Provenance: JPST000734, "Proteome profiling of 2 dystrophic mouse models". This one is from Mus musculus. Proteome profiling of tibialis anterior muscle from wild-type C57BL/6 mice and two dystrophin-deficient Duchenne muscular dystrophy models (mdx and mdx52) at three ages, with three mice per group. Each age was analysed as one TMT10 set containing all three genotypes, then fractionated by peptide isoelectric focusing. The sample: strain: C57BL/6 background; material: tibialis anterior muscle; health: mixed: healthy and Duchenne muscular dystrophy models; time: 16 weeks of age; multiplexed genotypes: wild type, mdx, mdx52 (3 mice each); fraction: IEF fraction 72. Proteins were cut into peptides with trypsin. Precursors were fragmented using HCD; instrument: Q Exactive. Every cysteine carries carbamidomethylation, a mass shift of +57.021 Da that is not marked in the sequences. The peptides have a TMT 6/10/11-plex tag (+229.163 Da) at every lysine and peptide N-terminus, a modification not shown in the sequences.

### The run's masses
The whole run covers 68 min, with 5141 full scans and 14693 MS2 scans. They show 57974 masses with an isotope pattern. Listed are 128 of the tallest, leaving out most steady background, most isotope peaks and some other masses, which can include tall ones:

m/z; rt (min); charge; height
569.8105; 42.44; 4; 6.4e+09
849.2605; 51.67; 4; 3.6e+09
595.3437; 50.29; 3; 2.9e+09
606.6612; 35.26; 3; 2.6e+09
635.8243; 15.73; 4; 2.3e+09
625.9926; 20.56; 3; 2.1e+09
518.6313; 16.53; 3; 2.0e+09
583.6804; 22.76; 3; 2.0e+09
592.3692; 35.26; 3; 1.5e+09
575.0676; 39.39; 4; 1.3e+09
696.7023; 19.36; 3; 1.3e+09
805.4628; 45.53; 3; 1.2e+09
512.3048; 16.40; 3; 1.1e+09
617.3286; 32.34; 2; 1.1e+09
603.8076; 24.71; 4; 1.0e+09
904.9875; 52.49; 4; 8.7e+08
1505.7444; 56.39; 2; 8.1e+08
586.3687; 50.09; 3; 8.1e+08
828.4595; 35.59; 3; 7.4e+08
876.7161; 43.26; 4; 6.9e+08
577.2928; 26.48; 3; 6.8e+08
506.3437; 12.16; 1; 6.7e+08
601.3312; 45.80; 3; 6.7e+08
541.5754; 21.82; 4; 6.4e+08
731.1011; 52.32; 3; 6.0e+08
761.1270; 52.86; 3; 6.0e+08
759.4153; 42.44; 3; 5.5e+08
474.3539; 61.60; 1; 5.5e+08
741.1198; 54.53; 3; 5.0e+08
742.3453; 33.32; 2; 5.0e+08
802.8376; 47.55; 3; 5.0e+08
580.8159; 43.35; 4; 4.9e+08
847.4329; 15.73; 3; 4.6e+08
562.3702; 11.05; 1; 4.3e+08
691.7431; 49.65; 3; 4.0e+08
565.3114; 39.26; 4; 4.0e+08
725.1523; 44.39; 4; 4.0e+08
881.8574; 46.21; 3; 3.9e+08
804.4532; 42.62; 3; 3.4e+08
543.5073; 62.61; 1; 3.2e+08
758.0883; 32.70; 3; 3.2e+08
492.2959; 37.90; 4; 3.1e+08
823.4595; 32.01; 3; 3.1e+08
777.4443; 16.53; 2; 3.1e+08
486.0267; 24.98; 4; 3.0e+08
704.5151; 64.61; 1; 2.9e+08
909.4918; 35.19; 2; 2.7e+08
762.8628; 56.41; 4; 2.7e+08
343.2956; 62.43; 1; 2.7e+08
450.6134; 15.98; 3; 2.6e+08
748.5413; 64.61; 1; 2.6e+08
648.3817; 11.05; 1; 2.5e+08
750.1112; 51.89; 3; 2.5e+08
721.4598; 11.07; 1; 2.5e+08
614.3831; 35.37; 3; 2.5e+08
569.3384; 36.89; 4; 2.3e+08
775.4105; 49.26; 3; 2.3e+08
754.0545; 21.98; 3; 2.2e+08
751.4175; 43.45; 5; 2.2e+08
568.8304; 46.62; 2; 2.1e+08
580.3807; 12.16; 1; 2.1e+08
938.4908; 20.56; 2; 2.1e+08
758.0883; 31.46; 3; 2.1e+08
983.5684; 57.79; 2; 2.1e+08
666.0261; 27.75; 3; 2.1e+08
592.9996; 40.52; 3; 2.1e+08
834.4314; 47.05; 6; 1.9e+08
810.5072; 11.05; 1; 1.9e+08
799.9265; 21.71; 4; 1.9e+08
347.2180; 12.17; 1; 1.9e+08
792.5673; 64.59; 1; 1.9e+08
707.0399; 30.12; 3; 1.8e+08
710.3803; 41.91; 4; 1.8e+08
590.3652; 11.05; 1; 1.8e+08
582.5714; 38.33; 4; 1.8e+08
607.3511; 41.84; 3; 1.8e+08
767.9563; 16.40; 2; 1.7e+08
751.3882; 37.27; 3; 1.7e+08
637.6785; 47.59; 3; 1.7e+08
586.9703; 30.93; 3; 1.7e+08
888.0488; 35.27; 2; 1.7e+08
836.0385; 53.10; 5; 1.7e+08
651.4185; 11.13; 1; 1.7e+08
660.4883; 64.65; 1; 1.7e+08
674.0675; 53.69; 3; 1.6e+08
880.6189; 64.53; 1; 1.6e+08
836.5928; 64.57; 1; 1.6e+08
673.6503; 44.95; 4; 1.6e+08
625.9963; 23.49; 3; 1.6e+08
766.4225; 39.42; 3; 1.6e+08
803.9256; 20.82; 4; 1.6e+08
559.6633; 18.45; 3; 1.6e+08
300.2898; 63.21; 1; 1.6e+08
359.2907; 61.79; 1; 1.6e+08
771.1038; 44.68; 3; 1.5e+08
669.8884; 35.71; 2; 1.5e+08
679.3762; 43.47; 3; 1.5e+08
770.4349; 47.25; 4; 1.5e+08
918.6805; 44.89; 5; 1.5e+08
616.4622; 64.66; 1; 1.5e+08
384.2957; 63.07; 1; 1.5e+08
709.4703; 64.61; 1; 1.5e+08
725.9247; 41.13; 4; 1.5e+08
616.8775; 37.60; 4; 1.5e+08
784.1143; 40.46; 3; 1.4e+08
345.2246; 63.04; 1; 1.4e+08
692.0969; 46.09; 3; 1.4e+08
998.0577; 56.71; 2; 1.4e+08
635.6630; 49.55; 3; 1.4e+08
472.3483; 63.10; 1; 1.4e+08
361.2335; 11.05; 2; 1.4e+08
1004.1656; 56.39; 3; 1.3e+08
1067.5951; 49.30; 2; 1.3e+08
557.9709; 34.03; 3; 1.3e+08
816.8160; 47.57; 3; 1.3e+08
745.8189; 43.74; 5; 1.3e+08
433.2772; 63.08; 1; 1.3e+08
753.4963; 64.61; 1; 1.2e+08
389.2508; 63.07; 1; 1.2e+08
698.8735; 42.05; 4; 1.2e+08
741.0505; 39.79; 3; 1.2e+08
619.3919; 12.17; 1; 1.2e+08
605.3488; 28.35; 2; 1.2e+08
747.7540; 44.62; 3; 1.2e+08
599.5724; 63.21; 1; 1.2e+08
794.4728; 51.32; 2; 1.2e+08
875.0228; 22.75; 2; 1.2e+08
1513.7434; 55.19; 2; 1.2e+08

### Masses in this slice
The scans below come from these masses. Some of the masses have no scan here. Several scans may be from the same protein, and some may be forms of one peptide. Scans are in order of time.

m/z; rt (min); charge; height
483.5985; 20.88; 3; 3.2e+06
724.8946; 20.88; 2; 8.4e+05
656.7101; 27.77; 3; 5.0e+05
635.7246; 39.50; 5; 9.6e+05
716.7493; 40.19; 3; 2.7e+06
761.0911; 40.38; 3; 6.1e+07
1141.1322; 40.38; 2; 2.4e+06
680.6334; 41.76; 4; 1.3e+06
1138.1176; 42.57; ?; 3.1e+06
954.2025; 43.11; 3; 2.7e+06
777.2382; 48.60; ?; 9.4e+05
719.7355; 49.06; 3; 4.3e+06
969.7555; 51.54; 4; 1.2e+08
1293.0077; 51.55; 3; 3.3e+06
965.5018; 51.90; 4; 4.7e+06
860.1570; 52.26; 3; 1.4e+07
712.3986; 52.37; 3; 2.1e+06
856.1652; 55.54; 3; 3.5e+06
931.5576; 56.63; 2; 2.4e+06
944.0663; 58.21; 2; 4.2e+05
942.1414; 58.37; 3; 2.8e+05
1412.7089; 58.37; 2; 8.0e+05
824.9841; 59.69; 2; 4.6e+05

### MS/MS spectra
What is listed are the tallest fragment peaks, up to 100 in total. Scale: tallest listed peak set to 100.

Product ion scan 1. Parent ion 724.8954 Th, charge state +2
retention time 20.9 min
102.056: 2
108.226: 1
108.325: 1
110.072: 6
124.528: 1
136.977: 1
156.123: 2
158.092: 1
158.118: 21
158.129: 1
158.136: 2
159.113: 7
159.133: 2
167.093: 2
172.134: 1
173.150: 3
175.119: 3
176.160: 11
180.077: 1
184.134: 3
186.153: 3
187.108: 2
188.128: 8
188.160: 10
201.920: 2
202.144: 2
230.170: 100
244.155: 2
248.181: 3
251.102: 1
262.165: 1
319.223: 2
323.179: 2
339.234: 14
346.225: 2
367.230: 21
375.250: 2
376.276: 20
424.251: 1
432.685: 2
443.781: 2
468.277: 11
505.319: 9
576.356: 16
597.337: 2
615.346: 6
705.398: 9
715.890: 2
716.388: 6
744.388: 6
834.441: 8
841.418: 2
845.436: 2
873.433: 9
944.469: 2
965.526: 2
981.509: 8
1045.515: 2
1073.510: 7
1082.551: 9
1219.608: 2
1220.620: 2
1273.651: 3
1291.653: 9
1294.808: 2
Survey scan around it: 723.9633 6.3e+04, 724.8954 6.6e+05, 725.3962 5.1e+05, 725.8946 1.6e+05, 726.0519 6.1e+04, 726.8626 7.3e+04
Ions assigned: y1 = 376.28, y2 = 505.32, y3 = 576.36, y4 = 705.40, y5 = 834.44, y6 = 981.51, y7 = 1082.55, b1 = 367.23, b2 = 468.28, b3 = 615.35, b4 = 744.39, b5 = 873.43, b6 = 944.47, b7 = 1073.51, b3-H2O = 597.34, a1 = 339.23, a4 = 716.39, a5 = 845.44, a7 = 1045.52, parent-H2O++ = 715.89, E immonium = 102.06, H immonium = 110.07, intact tag = 230.17
Proposed sequence: HTFEEAEK, probability 99%
From: Serine/threonine-protein kinase mTOR (Mtor, Q9JLN9)

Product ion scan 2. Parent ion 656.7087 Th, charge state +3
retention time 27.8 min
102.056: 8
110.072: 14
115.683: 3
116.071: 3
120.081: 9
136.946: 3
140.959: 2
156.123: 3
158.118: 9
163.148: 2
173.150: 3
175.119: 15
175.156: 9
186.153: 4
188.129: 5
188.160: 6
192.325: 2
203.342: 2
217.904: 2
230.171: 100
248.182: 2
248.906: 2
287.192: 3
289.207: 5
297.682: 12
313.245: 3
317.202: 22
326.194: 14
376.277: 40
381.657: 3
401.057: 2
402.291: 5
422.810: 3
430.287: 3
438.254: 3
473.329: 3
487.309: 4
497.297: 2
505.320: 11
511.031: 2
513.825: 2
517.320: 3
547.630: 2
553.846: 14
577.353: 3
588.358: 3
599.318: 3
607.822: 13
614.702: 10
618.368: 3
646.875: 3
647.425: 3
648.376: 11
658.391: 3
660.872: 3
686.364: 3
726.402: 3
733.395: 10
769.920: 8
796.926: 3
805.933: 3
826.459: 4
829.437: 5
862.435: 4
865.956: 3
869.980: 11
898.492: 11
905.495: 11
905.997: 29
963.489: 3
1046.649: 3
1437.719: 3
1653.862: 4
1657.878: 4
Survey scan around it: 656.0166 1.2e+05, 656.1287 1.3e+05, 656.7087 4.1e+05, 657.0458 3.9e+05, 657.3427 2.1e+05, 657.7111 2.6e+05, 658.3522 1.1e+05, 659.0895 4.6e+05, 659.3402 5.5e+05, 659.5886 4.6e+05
Ions assigned: y1 = 376.28, y2 = 505.32, y3 = 648.38, y5++ = 553.85, y6++ = 618.37, y8++ = 726.40, y9++ = 769.92, y10++ = 826.46, b1 = 317.20, b2 = 430.29, b3 = 517.32, b5 = 733.40, b6 = 862.44, b7 = 963.49, b8++ = 660.87, b10++ = 796.93, y2-H2O = 487.31, a1 = 289.21, a2 = 402.29, int(ETK) = 588.36, E immonium = 102.06, intact tag = 230.17
Proposed sequence: SLSSEETKE(+14.02)EK, probability 90%
From: Steroid receptor RNA activator 1 (Sra1, Q80VJ2)

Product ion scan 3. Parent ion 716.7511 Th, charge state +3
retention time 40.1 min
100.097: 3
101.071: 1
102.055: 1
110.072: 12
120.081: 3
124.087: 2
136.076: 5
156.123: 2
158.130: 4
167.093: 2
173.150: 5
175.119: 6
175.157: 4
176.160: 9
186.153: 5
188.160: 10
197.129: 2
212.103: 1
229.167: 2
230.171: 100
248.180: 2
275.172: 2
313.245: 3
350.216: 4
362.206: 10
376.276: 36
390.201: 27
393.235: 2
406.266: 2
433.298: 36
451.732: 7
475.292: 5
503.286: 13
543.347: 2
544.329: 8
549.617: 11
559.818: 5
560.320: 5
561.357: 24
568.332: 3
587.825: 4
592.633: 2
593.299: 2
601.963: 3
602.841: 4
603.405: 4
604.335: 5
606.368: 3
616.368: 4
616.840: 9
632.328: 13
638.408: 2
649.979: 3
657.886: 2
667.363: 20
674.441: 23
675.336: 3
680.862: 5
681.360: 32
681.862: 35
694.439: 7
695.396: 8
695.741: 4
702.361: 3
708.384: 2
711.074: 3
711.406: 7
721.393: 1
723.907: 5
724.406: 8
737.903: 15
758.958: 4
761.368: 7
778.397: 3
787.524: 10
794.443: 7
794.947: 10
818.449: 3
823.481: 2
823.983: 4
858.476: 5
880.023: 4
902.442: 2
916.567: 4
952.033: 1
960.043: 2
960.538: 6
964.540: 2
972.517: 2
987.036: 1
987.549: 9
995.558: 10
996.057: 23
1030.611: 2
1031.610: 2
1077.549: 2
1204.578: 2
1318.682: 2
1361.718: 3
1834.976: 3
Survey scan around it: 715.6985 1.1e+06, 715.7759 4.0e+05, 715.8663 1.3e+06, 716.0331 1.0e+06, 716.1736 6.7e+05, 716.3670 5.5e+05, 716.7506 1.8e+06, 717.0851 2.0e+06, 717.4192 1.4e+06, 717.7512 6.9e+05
Ions assigned: y1 = 376.28, y2 = 433.30, y3 = 561.36, y4 = 674.44, y5 = 787.52, y6 = 916.57, y7 = 1030.61, y8++ = 694.44, y9++ = 758.96, y10++ = 823.48, y11++ = 880.02, b1 = 390.20, b2 = 503.29, b3 = 632.33, b4 = 761.37, b5++ = 559.82, b6++ = 616.84, b7 = 1361.72, b7++ = 681.36, b8++ = 737.90, b9++ = 794.44, b10++ = 858.48, y3-H2O = 543.35, y3-NH3 = 544.33, a1 = 362.21, a2 = 475.29, a3 = 604.34, parent-NH3+++ = 711.07, Q immonium = 101.07, E immonium = 102.06, intact tag = 230.17, b5++ iso1 = 560.32, b7++ iso1 = 681.86, parent-NH3+++ iso1 = 711.41, b9++ iso1 = 794.95, y7 iso1 = 1031.61
Proposed sequence: CLEEKNEILQGK, probability 99%
From: Nuclear mitotic apparatus protein 1 (Numa1, E9Q7G0)

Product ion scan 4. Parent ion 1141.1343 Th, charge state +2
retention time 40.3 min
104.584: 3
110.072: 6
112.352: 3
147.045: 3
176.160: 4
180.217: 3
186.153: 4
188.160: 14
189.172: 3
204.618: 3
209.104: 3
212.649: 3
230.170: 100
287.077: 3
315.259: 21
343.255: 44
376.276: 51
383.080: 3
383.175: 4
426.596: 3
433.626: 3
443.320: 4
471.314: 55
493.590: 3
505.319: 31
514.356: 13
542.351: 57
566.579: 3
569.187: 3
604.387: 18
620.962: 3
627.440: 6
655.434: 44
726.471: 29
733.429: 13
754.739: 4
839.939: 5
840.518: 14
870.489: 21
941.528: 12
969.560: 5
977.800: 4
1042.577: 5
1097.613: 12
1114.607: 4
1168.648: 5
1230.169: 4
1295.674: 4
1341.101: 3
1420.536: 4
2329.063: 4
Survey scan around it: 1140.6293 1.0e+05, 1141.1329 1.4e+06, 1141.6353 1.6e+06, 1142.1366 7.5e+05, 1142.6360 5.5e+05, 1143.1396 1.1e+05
Ions assigned: y1 = 376.28, y2 = 505.32, y3 = 604.39, y4 = 733.43, y5 = 870.49, y6 = 941.53, y7 = 1042.58, b1 = 343.26, b2 = 471.31, b3 = 542.35, b4 = 655.43, b5 = 726.47, b6 = 840.52, b7 = 969.56, b8 = 1097.61, b9 = 1168.65, y10-NH3 = 1295.67, a1 = 315.26, a2 = 443.32, a3 = 514.36, a4 = 627.44, int(AH) = 209.10, H immonium = 110.07, intact tag = 230.17
Proposed sequence: LQALANEQAATAHEVEK, probability 99%
From: a variant or close relative of Kinectin (Ktn1, Q61595)

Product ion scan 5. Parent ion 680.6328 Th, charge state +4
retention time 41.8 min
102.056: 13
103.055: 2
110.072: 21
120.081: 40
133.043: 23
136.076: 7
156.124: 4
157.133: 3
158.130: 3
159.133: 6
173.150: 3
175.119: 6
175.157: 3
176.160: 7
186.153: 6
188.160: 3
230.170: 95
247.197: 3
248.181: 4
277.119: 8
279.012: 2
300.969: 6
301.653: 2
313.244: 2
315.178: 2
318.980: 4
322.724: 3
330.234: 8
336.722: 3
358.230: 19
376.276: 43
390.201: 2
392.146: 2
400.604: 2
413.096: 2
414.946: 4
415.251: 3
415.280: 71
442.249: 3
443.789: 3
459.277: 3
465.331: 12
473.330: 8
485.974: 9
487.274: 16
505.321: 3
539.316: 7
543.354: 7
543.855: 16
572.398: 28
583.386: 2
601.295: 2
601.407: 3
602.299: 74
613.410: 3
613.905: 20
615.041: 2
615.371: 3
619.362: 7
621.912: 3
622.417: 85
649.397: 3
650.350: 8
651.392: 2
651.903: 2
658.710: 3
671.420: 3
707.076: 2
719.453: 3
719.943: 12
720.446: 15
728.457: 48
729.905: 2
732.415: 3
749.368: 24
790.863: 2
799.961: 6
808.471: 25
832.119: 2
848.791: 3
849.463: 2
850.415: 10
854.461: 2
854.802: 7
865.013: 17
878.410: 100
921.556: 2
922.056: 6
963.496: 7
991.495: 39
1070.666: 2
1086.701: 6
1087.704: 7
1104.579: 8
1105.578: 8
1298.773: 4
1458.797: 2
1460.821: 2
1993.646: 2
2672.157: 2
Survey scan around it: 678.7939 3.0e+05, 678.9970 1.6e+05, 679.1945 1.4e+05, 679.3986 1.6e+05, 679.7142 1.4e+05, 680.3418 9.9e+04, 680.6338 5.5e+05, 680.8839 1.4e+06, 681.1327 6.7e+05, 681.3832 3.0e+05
Ions assigned: y1 = 376.28, y3 = 572.40, y4++ = 465.33, y7++ = 622.42, y7+++ = 415.28, y9++ = 728.46, y9+++ = 485.97, y10++ = 808.47, y10+++ = 539.32, y11++ = 865.01, y12++ = 921.56, b1 = 358.23, b2 = 487.27, b3 = 602.30, b4 = 749.37, b5 = 878.41, b6 = 991.50, b7 = 1104.58, y7-H2O++ = 613.41, y7-NH3++ = 613.91, y8-NH3++ = 671.42, y9-H2O++ = 719.45, y9-NH3++ = 719.94, y10-NH3++ = 799.96, a1 = 330.23, a2 = 459.28, a5 = 850.42, a6 = 963.50, int(FE) = 277.12, int(GTR) = 315.18, int(FEL) = 390.20, int(EDF) = 392.15, E immonium = 102.06, F immonium = 120.08, C(cam) immonium = 133.04, intact tag = 230.17, y9-NH3++ iso1 = 720.45, b7 iso1 = 1105.58
Proposed sequence: QEDFELLCPDGTRKPVK, probability 99%
From: Serotransferrin (Tf, Q921I1)

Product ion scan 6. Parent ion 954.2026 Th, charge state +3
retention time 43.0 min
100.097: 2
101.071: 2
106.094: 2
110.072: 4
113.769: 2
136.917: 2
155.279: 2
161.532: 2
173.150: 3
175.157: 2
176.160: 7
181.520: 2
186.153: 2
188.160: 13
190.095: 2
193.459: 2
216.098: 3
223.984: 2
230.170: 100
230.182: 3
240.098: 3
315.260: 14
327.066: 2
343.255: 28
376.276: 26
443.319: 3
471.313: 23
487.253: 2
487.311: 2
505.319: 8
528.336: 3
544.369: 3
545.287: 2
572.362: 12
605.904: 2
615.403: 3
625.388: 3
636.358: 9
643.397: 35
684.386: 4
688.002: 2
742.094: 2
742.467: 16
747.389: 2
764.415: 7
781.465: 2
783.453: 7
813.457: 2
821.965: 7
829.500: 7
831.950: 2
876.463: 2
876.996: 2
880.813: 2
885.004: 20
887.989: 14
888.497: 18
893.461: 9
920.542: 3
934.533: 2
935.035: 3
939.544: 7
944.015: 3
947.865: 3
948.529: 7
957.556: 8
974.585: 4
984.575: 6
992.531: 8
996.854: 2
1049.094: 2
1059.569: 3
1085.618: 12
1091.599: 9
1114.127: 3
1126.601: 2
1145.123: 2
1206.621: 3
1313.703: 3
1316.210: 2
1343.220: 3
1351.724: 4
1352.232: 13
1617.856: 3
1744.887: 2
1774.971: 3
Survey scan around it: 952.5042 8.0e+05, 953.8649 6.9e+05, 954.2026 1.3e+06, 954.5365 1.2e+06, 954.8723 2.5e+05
Ions assigned: y1 = 376.28, y2 = 505.32, y3 = 636.36, y4 = 764.42, y5 = 893.46, y6 = 992.53, y7 = 1091.60, y8 = 1206.62, y11 = 1774.97, y11++ = 887.99, y14++ = 1059.57, b1 = 343.26, b2 = 471.31, b3 = 572.36, b4 = 643.40, b5 = 742.47, b6 = 829.50, b7 = 957.56, b8 = 1085.62, b12++ = 885.00, b13++ = 934.53, y2-H2O = 487.31, y4-NH3 = 747.39, b4-H2O = 625.39, b7-H2O = 939.54, a1 = 315.26, a2 = 443.32, a3 = 544.37, a4 = 615.40, parent-H2O+++ = 947.87, int(SQ) = 216.10, int(PNKD) = 684.39, int(PNKDV) = 783.45, Q immonium = 101.07, intact tag = 230.17, y11++ iso1 = 888.50, b13++ iso1 = 935.04
Proposed sequence: LQTAVSQQPNKDVVEQMEK picked at isotope +1, probability 99%
From: Kinectin (Ktn1, Q61595)

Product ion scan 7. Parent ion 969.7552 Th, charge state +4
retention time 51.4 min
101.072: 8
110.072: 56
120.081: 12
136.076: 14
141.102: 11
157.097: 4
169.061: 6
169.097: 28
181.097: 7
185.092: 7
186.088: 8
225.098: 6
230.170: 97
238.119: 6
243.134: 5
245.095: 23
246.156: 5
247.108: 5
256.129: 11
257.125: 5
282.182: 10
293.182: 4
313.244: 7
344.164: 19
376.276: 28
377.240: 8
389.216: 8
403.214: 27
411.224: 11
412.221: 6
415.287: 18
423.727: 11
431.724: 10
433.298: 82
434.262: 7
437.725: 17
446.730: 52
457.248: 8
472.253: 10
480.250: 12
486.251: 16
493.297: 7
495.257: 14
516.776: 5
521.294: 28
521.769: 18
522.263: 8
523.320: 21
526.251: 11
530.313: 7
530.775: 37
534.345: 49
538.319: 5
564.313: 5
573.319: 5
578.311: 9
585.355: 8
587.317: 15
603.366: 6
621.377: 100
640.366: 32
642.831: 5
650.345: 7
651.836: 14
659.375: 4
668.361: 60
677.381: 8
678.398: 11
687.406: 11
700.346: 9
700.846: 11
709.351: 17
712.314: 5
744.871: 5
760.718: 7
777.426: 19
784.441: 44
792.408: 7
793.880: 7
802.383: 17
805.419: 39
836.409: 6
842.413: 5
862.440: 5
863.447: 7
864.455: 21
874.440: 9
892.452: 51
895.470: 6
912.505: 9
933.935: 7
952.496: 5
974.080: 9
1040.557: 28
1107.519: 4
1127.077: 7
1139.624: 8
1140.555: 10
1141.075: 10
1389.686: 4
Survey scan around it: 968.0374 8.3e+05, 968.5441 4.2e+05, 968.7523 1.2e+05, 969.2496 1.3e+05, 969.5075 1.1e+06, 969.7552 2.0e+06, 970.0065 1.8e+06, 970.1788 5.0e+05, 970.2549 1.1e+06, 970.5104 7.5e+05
Ions assigned: y1 = 376.28, y2 = 433.30, y3 = 534.35, y4 = 621.38, y5 = 784.44, y6 = 912.51, y8 = 1040.56, y9 = 1139.62, b1 = 377.24, b2 = 434.26, b3 = 521.29, b4 = 668.36, b5 = 805.42, b5++ = 403.21, b6 = 892.45, b6++ = 446.73, b7++ = 495.26, b8++ = 530.78, b9++ = 587.32, b10++ = 651.84, b11++ = 709.35, b12++ = 744.87, b13++ = 802.38, b17+++ = 760.72, y2-H2O = 415.29, y4-H2O = 603.37, y6-NH3 = 895.47, y7-NH3 = 952.50, b4-H2O = 650.35, b6-H2O = 874.44, b6-H2O++ = 437.73, b7-H2O++ = 486.25, b8-H2O++ = 521.77, b9-H2O++ = 578.31, b10-H2O++ = 642.83, b11-H2O++ = 700.35, a3 = 493.30, a4 = 640.37, a5 = 777.43, a6 = 864.46, int(PA-CO) = 141.10, int(SP-CO) = 157.10, int(PA) = 169.10, int(SP) = 185.09, int(GQ) = 186.09, int(HS) = 225.10, int(SPA-H2O) = 238.12, int(LE) = 243.13, int(PM(+15.99)) = 245.10, int(SPA) = 256.13, int(AGQ) = 257.13, int(PAL) = 282.18, int(PM(+15.99)V) = 344.16, int(PALE) = 411.22, int(PM(+15.99)VL) = 457.25, int(PALED) = 526.25, int(DGK) = 530.31, int(GKPM(+15.99)) = 659.38, int(FDGK) = 677.38, Q immonium = 101.07, H immonium = 110.07, F immonium = 120.08, Y immonium = 136.08, intact tag = 230.17, b11-H2O++ iso1 = 700.85
Proposed sequence: FGSFHSPALEDADFDGKPM(+15.99)VLVAGQYSTGK picked at isotope +1, probability 90%; alternatively FGSFHSPALEDADFDGKP(+15.99)MVLVAGQYSTGK picked at isotope +1, probability 10%
From: EH domain-containing protein 2 (Ehd2, Q8BH64)

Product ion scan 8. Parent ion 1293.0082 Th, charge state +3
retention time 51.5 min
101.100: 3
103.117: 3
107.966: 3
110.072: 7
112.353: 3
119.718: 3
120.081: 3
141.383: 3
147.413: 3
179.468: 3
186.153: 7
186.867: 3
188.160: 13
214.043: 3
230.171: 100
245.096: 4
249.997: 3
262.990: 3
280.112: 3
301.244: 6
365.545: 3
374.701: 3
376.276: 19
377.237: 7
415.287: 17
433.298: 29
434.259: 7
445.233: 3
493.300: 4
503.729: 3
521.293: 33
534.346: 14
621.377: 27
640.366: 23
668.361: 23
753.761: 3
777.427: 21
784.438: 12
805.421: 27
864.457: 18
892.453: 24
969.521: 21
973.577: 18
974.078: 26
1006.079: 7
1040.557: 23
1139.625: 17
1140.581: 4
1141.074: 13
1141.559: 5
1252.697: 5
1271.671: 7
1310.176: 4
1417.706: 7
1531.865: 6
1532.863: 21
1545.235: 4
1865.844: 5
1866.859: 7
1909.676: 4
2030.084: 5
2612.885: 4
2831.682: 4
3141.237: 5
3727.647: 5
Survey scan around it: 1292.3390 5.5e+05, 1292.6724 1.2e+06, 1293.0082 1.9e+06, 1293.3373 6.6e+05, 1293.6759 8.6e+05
Ions assigned: y1 = 376.28, y2 = 433.30, y3 = 534.35, y4 = 621.38, y5 = 784.44, y7 = 969.52, y8 = 1040.56, y9 = 1139.63, b1 = 377.24, b2 = 434.26, b3 = 521.29, b4 = 668.36, b5 = 805.42, b6 = 892.45, b11 = 1417.71, b15 = 1865.84, b17++ = 1140.58, y2-H2O = 415.29, y13-CH4SO = 1531.87, a3 = 493.30, a4 = 640.37, a5 = 777.43, a6 = 864.46, int(PM(+15.99)) = 245.10, H immonium = 110.07, F immonium = 120.08, intact tag = 230.17, b17++ iso1 = 1141.07, y13-CH4SO iso1 = 1532.86, b15 iso1 = 1866.86
Proposed sequence: FGSFHSPALEDADFDGKPM(+15.99)VLVAGQYSTGK picked at isotope +2, probability 85%; alternatively FGSFHSPALEDADFDGKP(+15.99)MVLVAGQYSTGK picked at isotope +2, probability 10%
From: EH domain-containing protein 2 (Ehd2, Q8BH64)

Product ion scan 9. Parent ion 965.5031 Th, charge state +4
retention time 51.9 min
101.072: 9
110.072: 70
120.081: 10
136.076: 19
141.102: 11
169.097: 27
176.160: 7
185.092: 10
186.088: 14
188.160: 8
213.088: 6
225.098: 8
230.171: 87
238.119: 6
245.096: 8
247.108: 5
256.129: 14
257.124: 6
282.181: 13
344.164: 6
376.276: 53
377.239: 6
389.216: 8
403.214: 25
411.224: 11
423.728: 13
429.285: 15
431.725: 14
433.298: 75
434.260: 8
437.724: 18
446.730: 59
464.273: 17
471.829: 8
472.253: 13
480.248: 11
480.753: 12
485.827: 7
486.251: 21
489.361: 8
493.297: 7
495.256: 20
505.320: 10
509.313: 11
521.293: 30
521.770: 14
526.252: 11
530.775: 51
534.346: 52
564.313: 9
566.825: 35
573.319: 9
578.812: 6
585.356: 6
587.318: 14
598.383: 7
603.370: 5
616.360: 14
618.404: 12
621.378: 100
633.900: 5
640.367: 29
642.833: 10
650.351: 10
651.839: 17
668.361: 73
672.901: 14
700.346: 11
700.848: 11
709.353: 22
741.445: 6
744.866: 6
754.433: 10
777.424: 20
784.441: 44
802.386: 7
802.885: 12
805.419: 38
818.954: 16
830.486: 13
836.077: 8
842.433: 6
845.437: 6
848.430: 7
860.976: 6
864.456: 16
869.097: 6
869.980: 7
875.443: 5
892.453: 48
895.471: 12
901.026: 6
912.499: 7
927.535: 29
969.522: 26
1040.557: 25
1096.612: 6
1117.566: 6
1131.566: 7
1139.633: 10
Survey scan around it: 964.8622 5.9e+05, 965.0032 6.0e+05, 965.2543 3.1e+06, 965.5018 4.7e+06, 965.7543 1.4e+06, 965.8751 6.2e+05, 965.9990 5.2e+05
Ions assigned: y1 = 376.28, y2 = 433.30, y3 = 534.35, y4 = 621.38, y5 = 784.44, y6 = 912.50, y7 = 969.52, y8 = 1040.56, y9 = 1139.63, b1 = 377.24, b2 = 434.26, b3 = 521.29, b4 = 668.36, b5 = 805.42, b5++ = 403.21, b6 = 892.45, b6++ = 446.73, b7++ = 495.26, b8++ = 530.78, b9++ = 587.32, b10++ = 651.84, b11++ = 709.35, b12++ = 744.87, b13++ = 802.39, y4-H2O = 603.37, y6-NH3 = 895.47, b4-H2O = 650.35, b6-H2O++ = 437.72, b7-H2O++ = 486.25, b8-H2O++ = 521.77, b10-H2O++ = 642.83, b11-H2O++ = 700.35, b17-H2O++ = 1131.57, a3 = 493.30, a4 = 640.37, a5 = 777.42, a6 = 864.46, int(PA-CO) = 141.10, int(PA) = 169.10, int(SP) = 185.09, int(GQ) = 186.09, int(HS) = 225.10, int(SPA-H2O) = 238.12, int(SPA) = 256.13, int(AGQ) = 257.12, int(PAL) = 282.18, int(PALE) = 411.22, int(PALED) = 526.25, Q immonium = 101.07, H immonium = 110.07, F immonium = 120.08, Y immonium = 136.08, intact tag = 230.17, b11-H2O++ iso1 = 700.85, b13++ iso1 = 802.89
Proposed sequence: FGSFHSPALEDADFDGKPMVLVAGQYSTGK, probability 99%
From: EH domain-containing protein 2 (Ehd2, Q8BH64)

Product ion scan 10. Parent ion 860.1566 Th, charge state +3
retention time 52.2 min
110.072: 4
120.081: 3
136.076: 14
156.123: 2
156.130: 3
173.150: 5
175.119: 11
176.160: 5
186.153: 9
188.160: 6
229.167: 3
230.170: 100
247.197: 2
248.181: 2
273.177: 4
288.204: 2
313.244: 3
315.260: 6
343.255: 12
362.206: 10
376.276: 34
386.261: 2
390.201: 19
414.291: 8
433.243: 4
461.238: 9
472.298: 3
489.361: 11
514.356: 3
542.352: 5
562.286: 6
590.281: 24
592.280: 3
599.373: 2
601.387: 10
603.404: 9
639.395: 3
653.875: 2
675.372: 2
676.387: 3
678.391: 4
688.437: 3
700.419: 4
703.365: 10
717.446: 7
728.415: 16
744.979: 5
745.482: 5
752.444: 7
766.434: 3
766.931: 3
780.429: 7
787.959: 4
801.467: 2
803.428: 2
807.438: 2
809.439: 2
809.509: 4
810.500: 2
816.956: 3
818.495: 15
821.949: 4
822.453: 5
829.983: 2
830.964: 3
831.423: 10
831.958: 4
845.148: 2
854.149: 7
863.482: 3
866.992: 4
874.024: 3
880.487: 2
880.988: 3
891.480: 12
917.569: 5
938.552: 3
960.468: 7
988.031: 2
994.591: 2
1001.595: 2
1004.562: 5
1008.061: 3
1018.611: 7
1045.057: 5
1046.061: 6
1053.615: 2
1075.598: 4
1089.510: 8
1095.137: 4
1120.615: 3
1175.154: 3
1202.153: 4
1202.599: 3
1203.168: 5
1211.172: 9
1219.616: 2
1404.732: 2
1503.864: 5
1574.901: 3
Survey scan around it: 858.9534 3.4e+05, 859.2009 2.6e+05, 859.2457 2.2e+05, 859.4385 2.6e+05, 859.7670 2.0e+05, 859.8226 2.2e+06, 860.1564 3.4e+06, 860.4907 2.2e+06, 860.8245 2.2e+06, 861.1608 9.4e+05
Ions assigned: no assignments
Proposed sequence: not identified

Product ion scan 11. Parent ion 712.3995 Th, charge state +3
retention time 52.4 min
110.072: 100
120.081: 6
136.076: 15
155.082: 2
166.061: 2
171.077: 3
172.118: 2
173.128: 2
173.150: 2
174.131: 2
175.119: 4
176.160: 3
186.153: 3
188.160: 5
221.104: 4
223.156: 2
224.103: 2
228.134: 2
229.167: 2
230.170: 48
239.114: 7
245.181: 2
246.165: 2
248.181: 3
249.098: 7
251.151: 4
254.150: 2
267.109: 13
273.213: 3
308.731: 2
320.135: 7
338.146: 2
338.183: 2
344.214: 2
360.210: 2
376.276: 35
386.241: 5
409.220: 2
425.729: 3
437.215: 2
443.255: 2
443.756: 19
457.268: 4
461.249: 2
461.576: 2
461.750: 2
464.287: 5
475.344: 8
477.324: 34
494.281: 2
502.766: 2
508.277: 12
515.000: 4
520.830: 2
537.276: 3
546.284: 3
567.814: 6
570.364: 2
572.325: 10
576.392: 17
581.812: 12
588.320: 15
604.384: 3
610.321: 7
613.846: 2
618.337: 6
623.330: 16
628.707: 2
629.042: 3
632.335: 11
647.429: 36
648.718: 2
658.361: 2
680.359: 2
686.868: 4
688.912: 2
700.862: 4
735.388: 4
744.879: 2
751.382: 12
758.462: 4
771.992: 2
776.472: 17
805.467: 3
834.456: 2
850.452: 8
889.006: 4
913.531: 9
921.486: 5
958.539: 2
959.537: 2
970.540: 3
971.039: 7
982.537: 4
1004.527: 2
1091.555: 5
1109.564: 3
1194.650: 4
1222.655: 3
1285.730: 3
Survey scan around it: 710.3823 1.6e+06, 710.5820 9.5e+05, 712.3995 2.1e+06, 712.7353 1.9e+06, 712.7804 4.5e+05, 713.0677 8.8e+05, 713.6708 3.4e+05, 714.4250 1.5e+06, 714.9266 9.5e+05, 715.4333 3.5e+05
Ions assigned: no assignments
Proposed sequence: no reliable match

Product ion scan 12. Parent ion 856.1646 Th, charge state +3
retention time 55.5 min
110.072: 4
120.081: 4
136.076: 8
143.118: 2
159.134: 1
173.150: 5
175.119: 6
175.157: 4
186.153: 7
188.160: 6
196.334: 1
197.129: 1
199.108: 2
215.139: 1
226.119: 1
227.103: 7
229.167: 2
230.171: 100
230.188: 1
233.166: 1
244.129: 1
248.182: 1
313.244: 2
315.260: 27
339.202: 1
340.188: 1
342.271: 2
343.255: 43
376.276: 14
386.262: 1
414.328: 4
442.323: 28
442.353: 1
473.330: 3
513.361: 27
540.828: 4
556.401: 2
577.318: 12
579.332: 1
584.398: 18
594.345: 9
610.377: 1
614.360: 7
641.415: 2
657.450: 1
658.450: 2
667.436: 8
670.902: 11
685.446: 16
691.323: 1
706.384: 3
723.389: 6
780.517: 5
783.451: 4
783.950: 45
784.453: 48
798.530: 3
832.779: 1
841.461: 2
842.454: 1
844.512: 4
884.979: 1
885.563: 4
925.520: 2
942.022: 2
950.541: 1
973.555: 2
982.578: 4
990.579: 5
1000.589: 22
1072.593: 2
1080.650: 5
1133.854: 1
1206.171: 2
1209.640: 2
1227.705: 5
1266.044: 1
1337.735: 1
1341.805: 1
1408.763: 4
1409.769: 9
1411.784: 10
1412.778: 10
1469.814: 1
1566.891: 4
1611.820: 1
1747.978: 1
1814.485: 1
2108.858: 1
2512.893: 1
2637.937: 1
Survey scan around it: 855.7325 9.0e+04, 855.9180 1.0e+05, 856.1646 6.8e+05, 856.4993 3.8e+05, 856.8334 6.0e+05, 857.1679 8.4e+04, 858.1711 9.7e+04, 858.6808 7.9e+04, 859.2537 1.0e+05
Ions assigned: y1 = 376.28, y2 = 594.35, y3 = 723.39, y4 = 1080.65, y4++ = 540.83, y5 = 1227.71, y5++ = 614.36, y6++ = 670.90, y8 = 1566.89, y8++ = 783.95, y9++ = 841.46, y10++ = 884.98, b1 = 343.26, b2 = 442.32, b3 = 513.36, b4 = 584.40, b5 = 685.45, b6 = 798.53, b7 = 885.56, b8 = 1000.59, y2-NH3 = 577.32, b5-H2O = 667.44, b6-H2O = 780.52, b8-H2O = 982.58, a1 = 315.26, a2 = 414.33, a4 = 556.40, a5 = 657.45, int(TL-H2O) = 197.13, int(PE-CO) = 199.11, int(TL) = 215.14, int(AAT-H2O) = 226.12, int(PE) = 227.10, int(AAT) = 244.13, int(PEL) = 340.19, int(PELFK) = 844.51, int(PELFKE) = 973.56, F immonium = 120.08, intact tag = 230.17, y8++ iso1 = 784.45
Proposed sequence: IVAATLSDPELFKEW(+31.99)K, probability 90%
From: Aspartate aminotransferase, cytoplasmic (Got1, P05201)

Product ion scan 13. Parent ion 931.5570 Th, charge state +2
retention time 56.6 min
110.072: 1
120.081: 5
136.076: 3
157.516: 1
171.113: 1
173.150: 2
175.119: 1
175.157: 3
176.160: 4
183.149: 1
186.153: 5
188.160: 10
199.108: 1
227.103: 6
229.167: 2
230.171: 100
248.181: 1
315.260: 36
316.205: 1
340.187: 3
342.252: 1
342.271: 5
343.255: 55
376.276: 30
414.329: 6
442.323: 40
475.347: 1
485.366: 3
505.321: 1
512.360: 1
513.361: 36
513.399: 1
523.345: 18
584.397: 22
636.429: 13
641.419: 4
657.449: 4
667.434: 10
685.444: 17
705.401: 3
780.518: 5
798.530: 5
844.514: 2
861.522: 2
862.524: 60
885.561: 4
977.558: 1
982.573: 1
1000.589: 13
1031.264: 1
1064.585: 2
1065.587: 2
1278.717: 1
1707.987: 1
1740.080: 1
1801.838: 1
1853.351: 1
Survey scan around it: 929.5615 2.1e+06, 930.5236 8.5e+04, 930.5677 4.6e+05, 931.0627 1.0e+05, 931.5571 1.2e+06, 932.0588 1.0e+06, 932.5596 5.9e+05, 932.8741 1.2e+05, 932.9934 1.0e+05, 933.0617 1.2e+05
Against scan 12, this peptide measures about 704.37 Da lighter. Shared peaks include that scan's b2, b3, b4, b5, b6, b7, b8 and y1. Shifted by that mass: scan 12's y5 to 523.35 (y2 here), y8 to 862.52 (y5 here).
Ions assigned: y1 = 376.28, y2 = 523.35, y3 = 636.43, y5 = 862.52, y6 = 977.56, y7 = 1064.59, y9 = 1278.72, b1 = 343.26, b2 = 442.32, b3 = 513.36, b4 = 584.40, b5 = 685.44, b6 = 798.53, b7 = 885.56, b8 = 1000.59, y5-H2O = 844.51, b5-H2O = 667.43, b6-H2O = 780.52, b8-H2O = 982.57, a1 = 315.26, a2 = 414.33, a3 = 485.37, a5 = 657.45, int(VA) = 171.11, int(PE-CO) = 199.11, int(PE) = 227.10, int(PEL) = 340.19, F immonium = 120.08, intact tag = 230.17, y7 iso1 = 1065.59
Proposed sequence: IVAATLSDPELFK, probability 99%
From: Aspartate aminotransferase, cytoplasmic (Got1, P05201)

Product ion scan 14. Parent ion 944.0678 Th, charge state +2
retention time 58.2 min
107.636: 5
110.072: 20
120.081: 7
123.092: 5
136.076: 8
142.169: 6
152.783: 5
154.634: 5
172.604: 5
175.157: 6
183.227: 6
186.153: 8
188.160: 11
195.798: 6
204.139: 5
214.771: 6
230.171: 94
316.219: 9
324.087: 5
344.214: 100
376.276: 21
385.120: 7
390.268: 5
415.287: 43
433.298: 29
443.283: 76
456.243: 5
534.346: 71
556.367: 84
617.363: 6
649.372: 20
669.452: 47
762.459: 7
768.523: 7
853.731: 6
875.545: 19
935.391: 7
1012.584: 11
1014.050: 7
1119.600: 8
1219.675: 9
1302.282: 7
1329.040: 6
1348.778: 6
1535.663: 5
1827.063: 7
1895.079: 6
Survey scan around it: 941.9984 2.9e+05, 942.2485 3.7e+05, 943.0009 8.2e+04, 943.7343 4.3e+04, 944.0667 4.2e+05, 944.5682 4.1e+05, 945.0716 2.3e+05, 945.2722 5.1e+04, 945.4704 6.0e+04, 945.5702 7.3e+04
Ions assigned: y1 = 376.28, y2 = 433.30, y3 = 534.35, y4 = 649.37, y5 = 762.46, y6 = 875.55, b1 = 344.21, b2 = 443.28, b3 = 556.37, b4 = 669.45, b5 = 768.52, b7 = 1012.58, a1 = 316.22, a2 = 415.29, intact tag = 230.17
Proposed sequence: NVLIVEDIIDTGK, probability 99%
From: Hypoxanthine-guanine phosphoribosyltransferase (Hprt1, P00493)

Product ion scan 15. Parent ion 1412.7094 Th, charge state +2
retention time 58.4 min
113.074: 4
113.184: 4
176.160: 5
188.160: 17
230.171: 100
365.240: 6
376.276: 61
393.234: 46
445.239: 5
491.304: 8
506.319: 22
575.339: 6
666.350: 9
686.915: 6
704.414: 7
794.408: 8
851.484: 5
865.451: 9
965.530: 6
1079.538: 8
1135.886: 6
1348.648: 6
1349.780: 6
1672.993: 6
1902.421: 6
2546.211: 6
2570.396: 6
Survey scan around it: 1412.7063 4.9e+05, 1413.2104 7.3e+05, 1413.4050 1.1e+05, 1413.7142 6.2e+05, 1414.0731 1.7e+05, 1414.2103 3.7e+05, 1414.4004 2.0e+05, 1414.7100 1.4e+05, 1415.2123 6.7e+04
Ions assigned: y1 = 376.28, y2 = 491.30, y4 = 704.41, y5 = 851.48, y6 = 965.53, b1 = 393.23, b2 = 506.32, b3 = 666.35, b5 = 794.41, b6 = 865.45, b8 = 1079.54, a1 = 365.24, intact tag = 230.17
Proposed sequence: YLCAGAVDFYNNLENFNVDK, probability 99%
From: Glycogen [starch] synthase, muscle (Gys1, Q9Z1E4)

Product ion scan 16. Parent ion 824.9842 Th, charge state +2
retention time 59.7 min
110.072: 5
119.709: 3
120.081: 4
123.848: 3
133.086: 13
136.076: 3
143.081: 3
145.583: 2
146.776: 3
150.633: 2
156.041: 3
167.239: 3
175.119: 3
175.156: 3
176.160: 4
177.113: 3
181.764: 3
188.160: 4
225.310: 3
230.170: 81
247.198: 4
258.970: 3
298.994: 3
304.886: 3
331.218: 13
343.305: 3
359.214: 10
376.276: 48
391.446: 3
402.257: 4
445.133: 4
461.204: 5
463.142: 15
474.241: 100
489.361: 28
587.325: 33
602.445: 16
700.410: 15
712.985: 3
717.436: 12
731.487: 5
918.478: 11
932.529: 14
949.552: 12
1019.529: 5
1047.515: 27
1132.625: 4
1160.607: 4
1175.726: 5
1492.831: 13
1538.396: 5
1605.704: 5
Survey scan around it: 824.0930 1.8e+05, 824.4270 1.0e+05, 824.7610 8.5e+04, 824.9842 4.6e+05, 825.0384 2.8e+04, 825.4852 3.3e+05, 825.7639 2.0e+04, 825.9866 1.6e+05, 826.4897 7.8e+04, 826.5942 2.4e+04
Ions assigned: y1 = 376.28, y2 = 489.36, y3 = 602.45, y4 = 731.49, y5 = 949.55, y7 = 1175.73, b1 = 359.21, b2 = 474.24, b3 = 587.33, b4 = 700.41, b5 = 918.48, b6 = 1047.52, b7 = 1160.61, y5-NH3 = 932.53, a1 = 331.22, a6 = 1019.53, int(IW(+31.99)E) = 461.20, intact tag = 230.17
Proposed sequence: EDLIW(+31.99)EILK, probability 90%
From: Serotransferrin (Tf, Q921I1)

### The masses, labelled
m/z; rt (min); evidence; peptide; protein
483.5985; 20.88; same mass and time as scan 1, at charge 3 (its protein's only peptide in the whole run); HTFEEAEK; Mtor (rests on one peptide)
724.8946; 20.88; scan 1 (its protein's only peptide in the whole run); HTFEEAEK; Mtor (rests on one peptide)
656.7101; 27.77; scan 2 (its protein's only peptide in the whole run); SLSSEETKE(+14.02)EK; Sra1 (rests on one peptide)
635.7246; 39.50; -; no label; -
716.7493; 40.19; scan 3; CLEEKNEILQGK; Numa1
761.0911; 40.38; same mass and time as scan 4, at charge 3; LQALANEQAATAHEVEK; a variant or close relative of Ktn1
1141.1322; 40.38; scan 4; LQALANEQAATAHEVEK; a variant or close relative of Ktn1
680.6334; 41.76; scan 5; QEDFELLCPDGTRKPVK; Tf
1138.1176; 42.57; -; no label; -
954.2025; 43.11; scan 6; LQTAVSQQPNKDVVEQMEK picked at isotope +1; Ktn1
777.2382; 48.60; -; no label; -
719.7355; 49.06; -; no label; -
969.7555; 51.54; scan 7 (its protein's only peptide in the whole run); FGSFHSPALEDADFDGKPM(+15.99)VLVAGQYSTGK picked at isotope +1 (site uncertain); Ehd2 (rests on one peptide)
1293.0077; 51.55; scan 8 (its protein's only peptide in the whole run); FGSFHSPALEDADFDGKPM(+15.99)VLVAGQYSTGK picked at isotope +2 (site uncertain); Ehd2 (rests on one peptide)
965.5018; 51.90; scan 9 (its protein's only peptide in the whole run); FGSFHSPALEDADFDGKPMVLVAGQYSTGK; Ehd2 (rests on one peptide)
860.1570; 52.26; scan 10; no label; -
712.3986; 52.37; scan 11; no label; -
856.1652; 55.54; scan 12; IVAATLSDPELFKEW(+31.99)K; Got1
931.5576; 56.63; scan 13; IVAATLSDPELFK; Got1
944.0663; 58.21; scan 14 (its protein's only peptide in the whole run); NVLIVEDIIDTGK; Hprt1 (rests on one peptide)
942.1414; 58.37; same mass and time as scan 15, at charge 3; YLCAGAVDFYNNLENFNVDK; Gys1
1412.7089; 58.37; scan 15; YLCAGAVDFYNNLENFNVDK; Gys1
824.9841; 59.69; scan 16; EDLIW(+31.99)EILK; Tf

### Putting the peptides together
- Scans 4 and 6: 2 peptides of Kinectin (Ktn1, Q61595) or of its close relatives.
- Scans 5 and 16: 2 peptides of Serotransferrin (Tf, Q921I1). These scans cover residues 279-287 and 576-592 of its 697 residues.
- Scans 12 and 13: 2 peptides of Aspartate aminotransferase, cytoplasmic (Got1, P05201). These scans cover residues 306-321 of its 413 residues.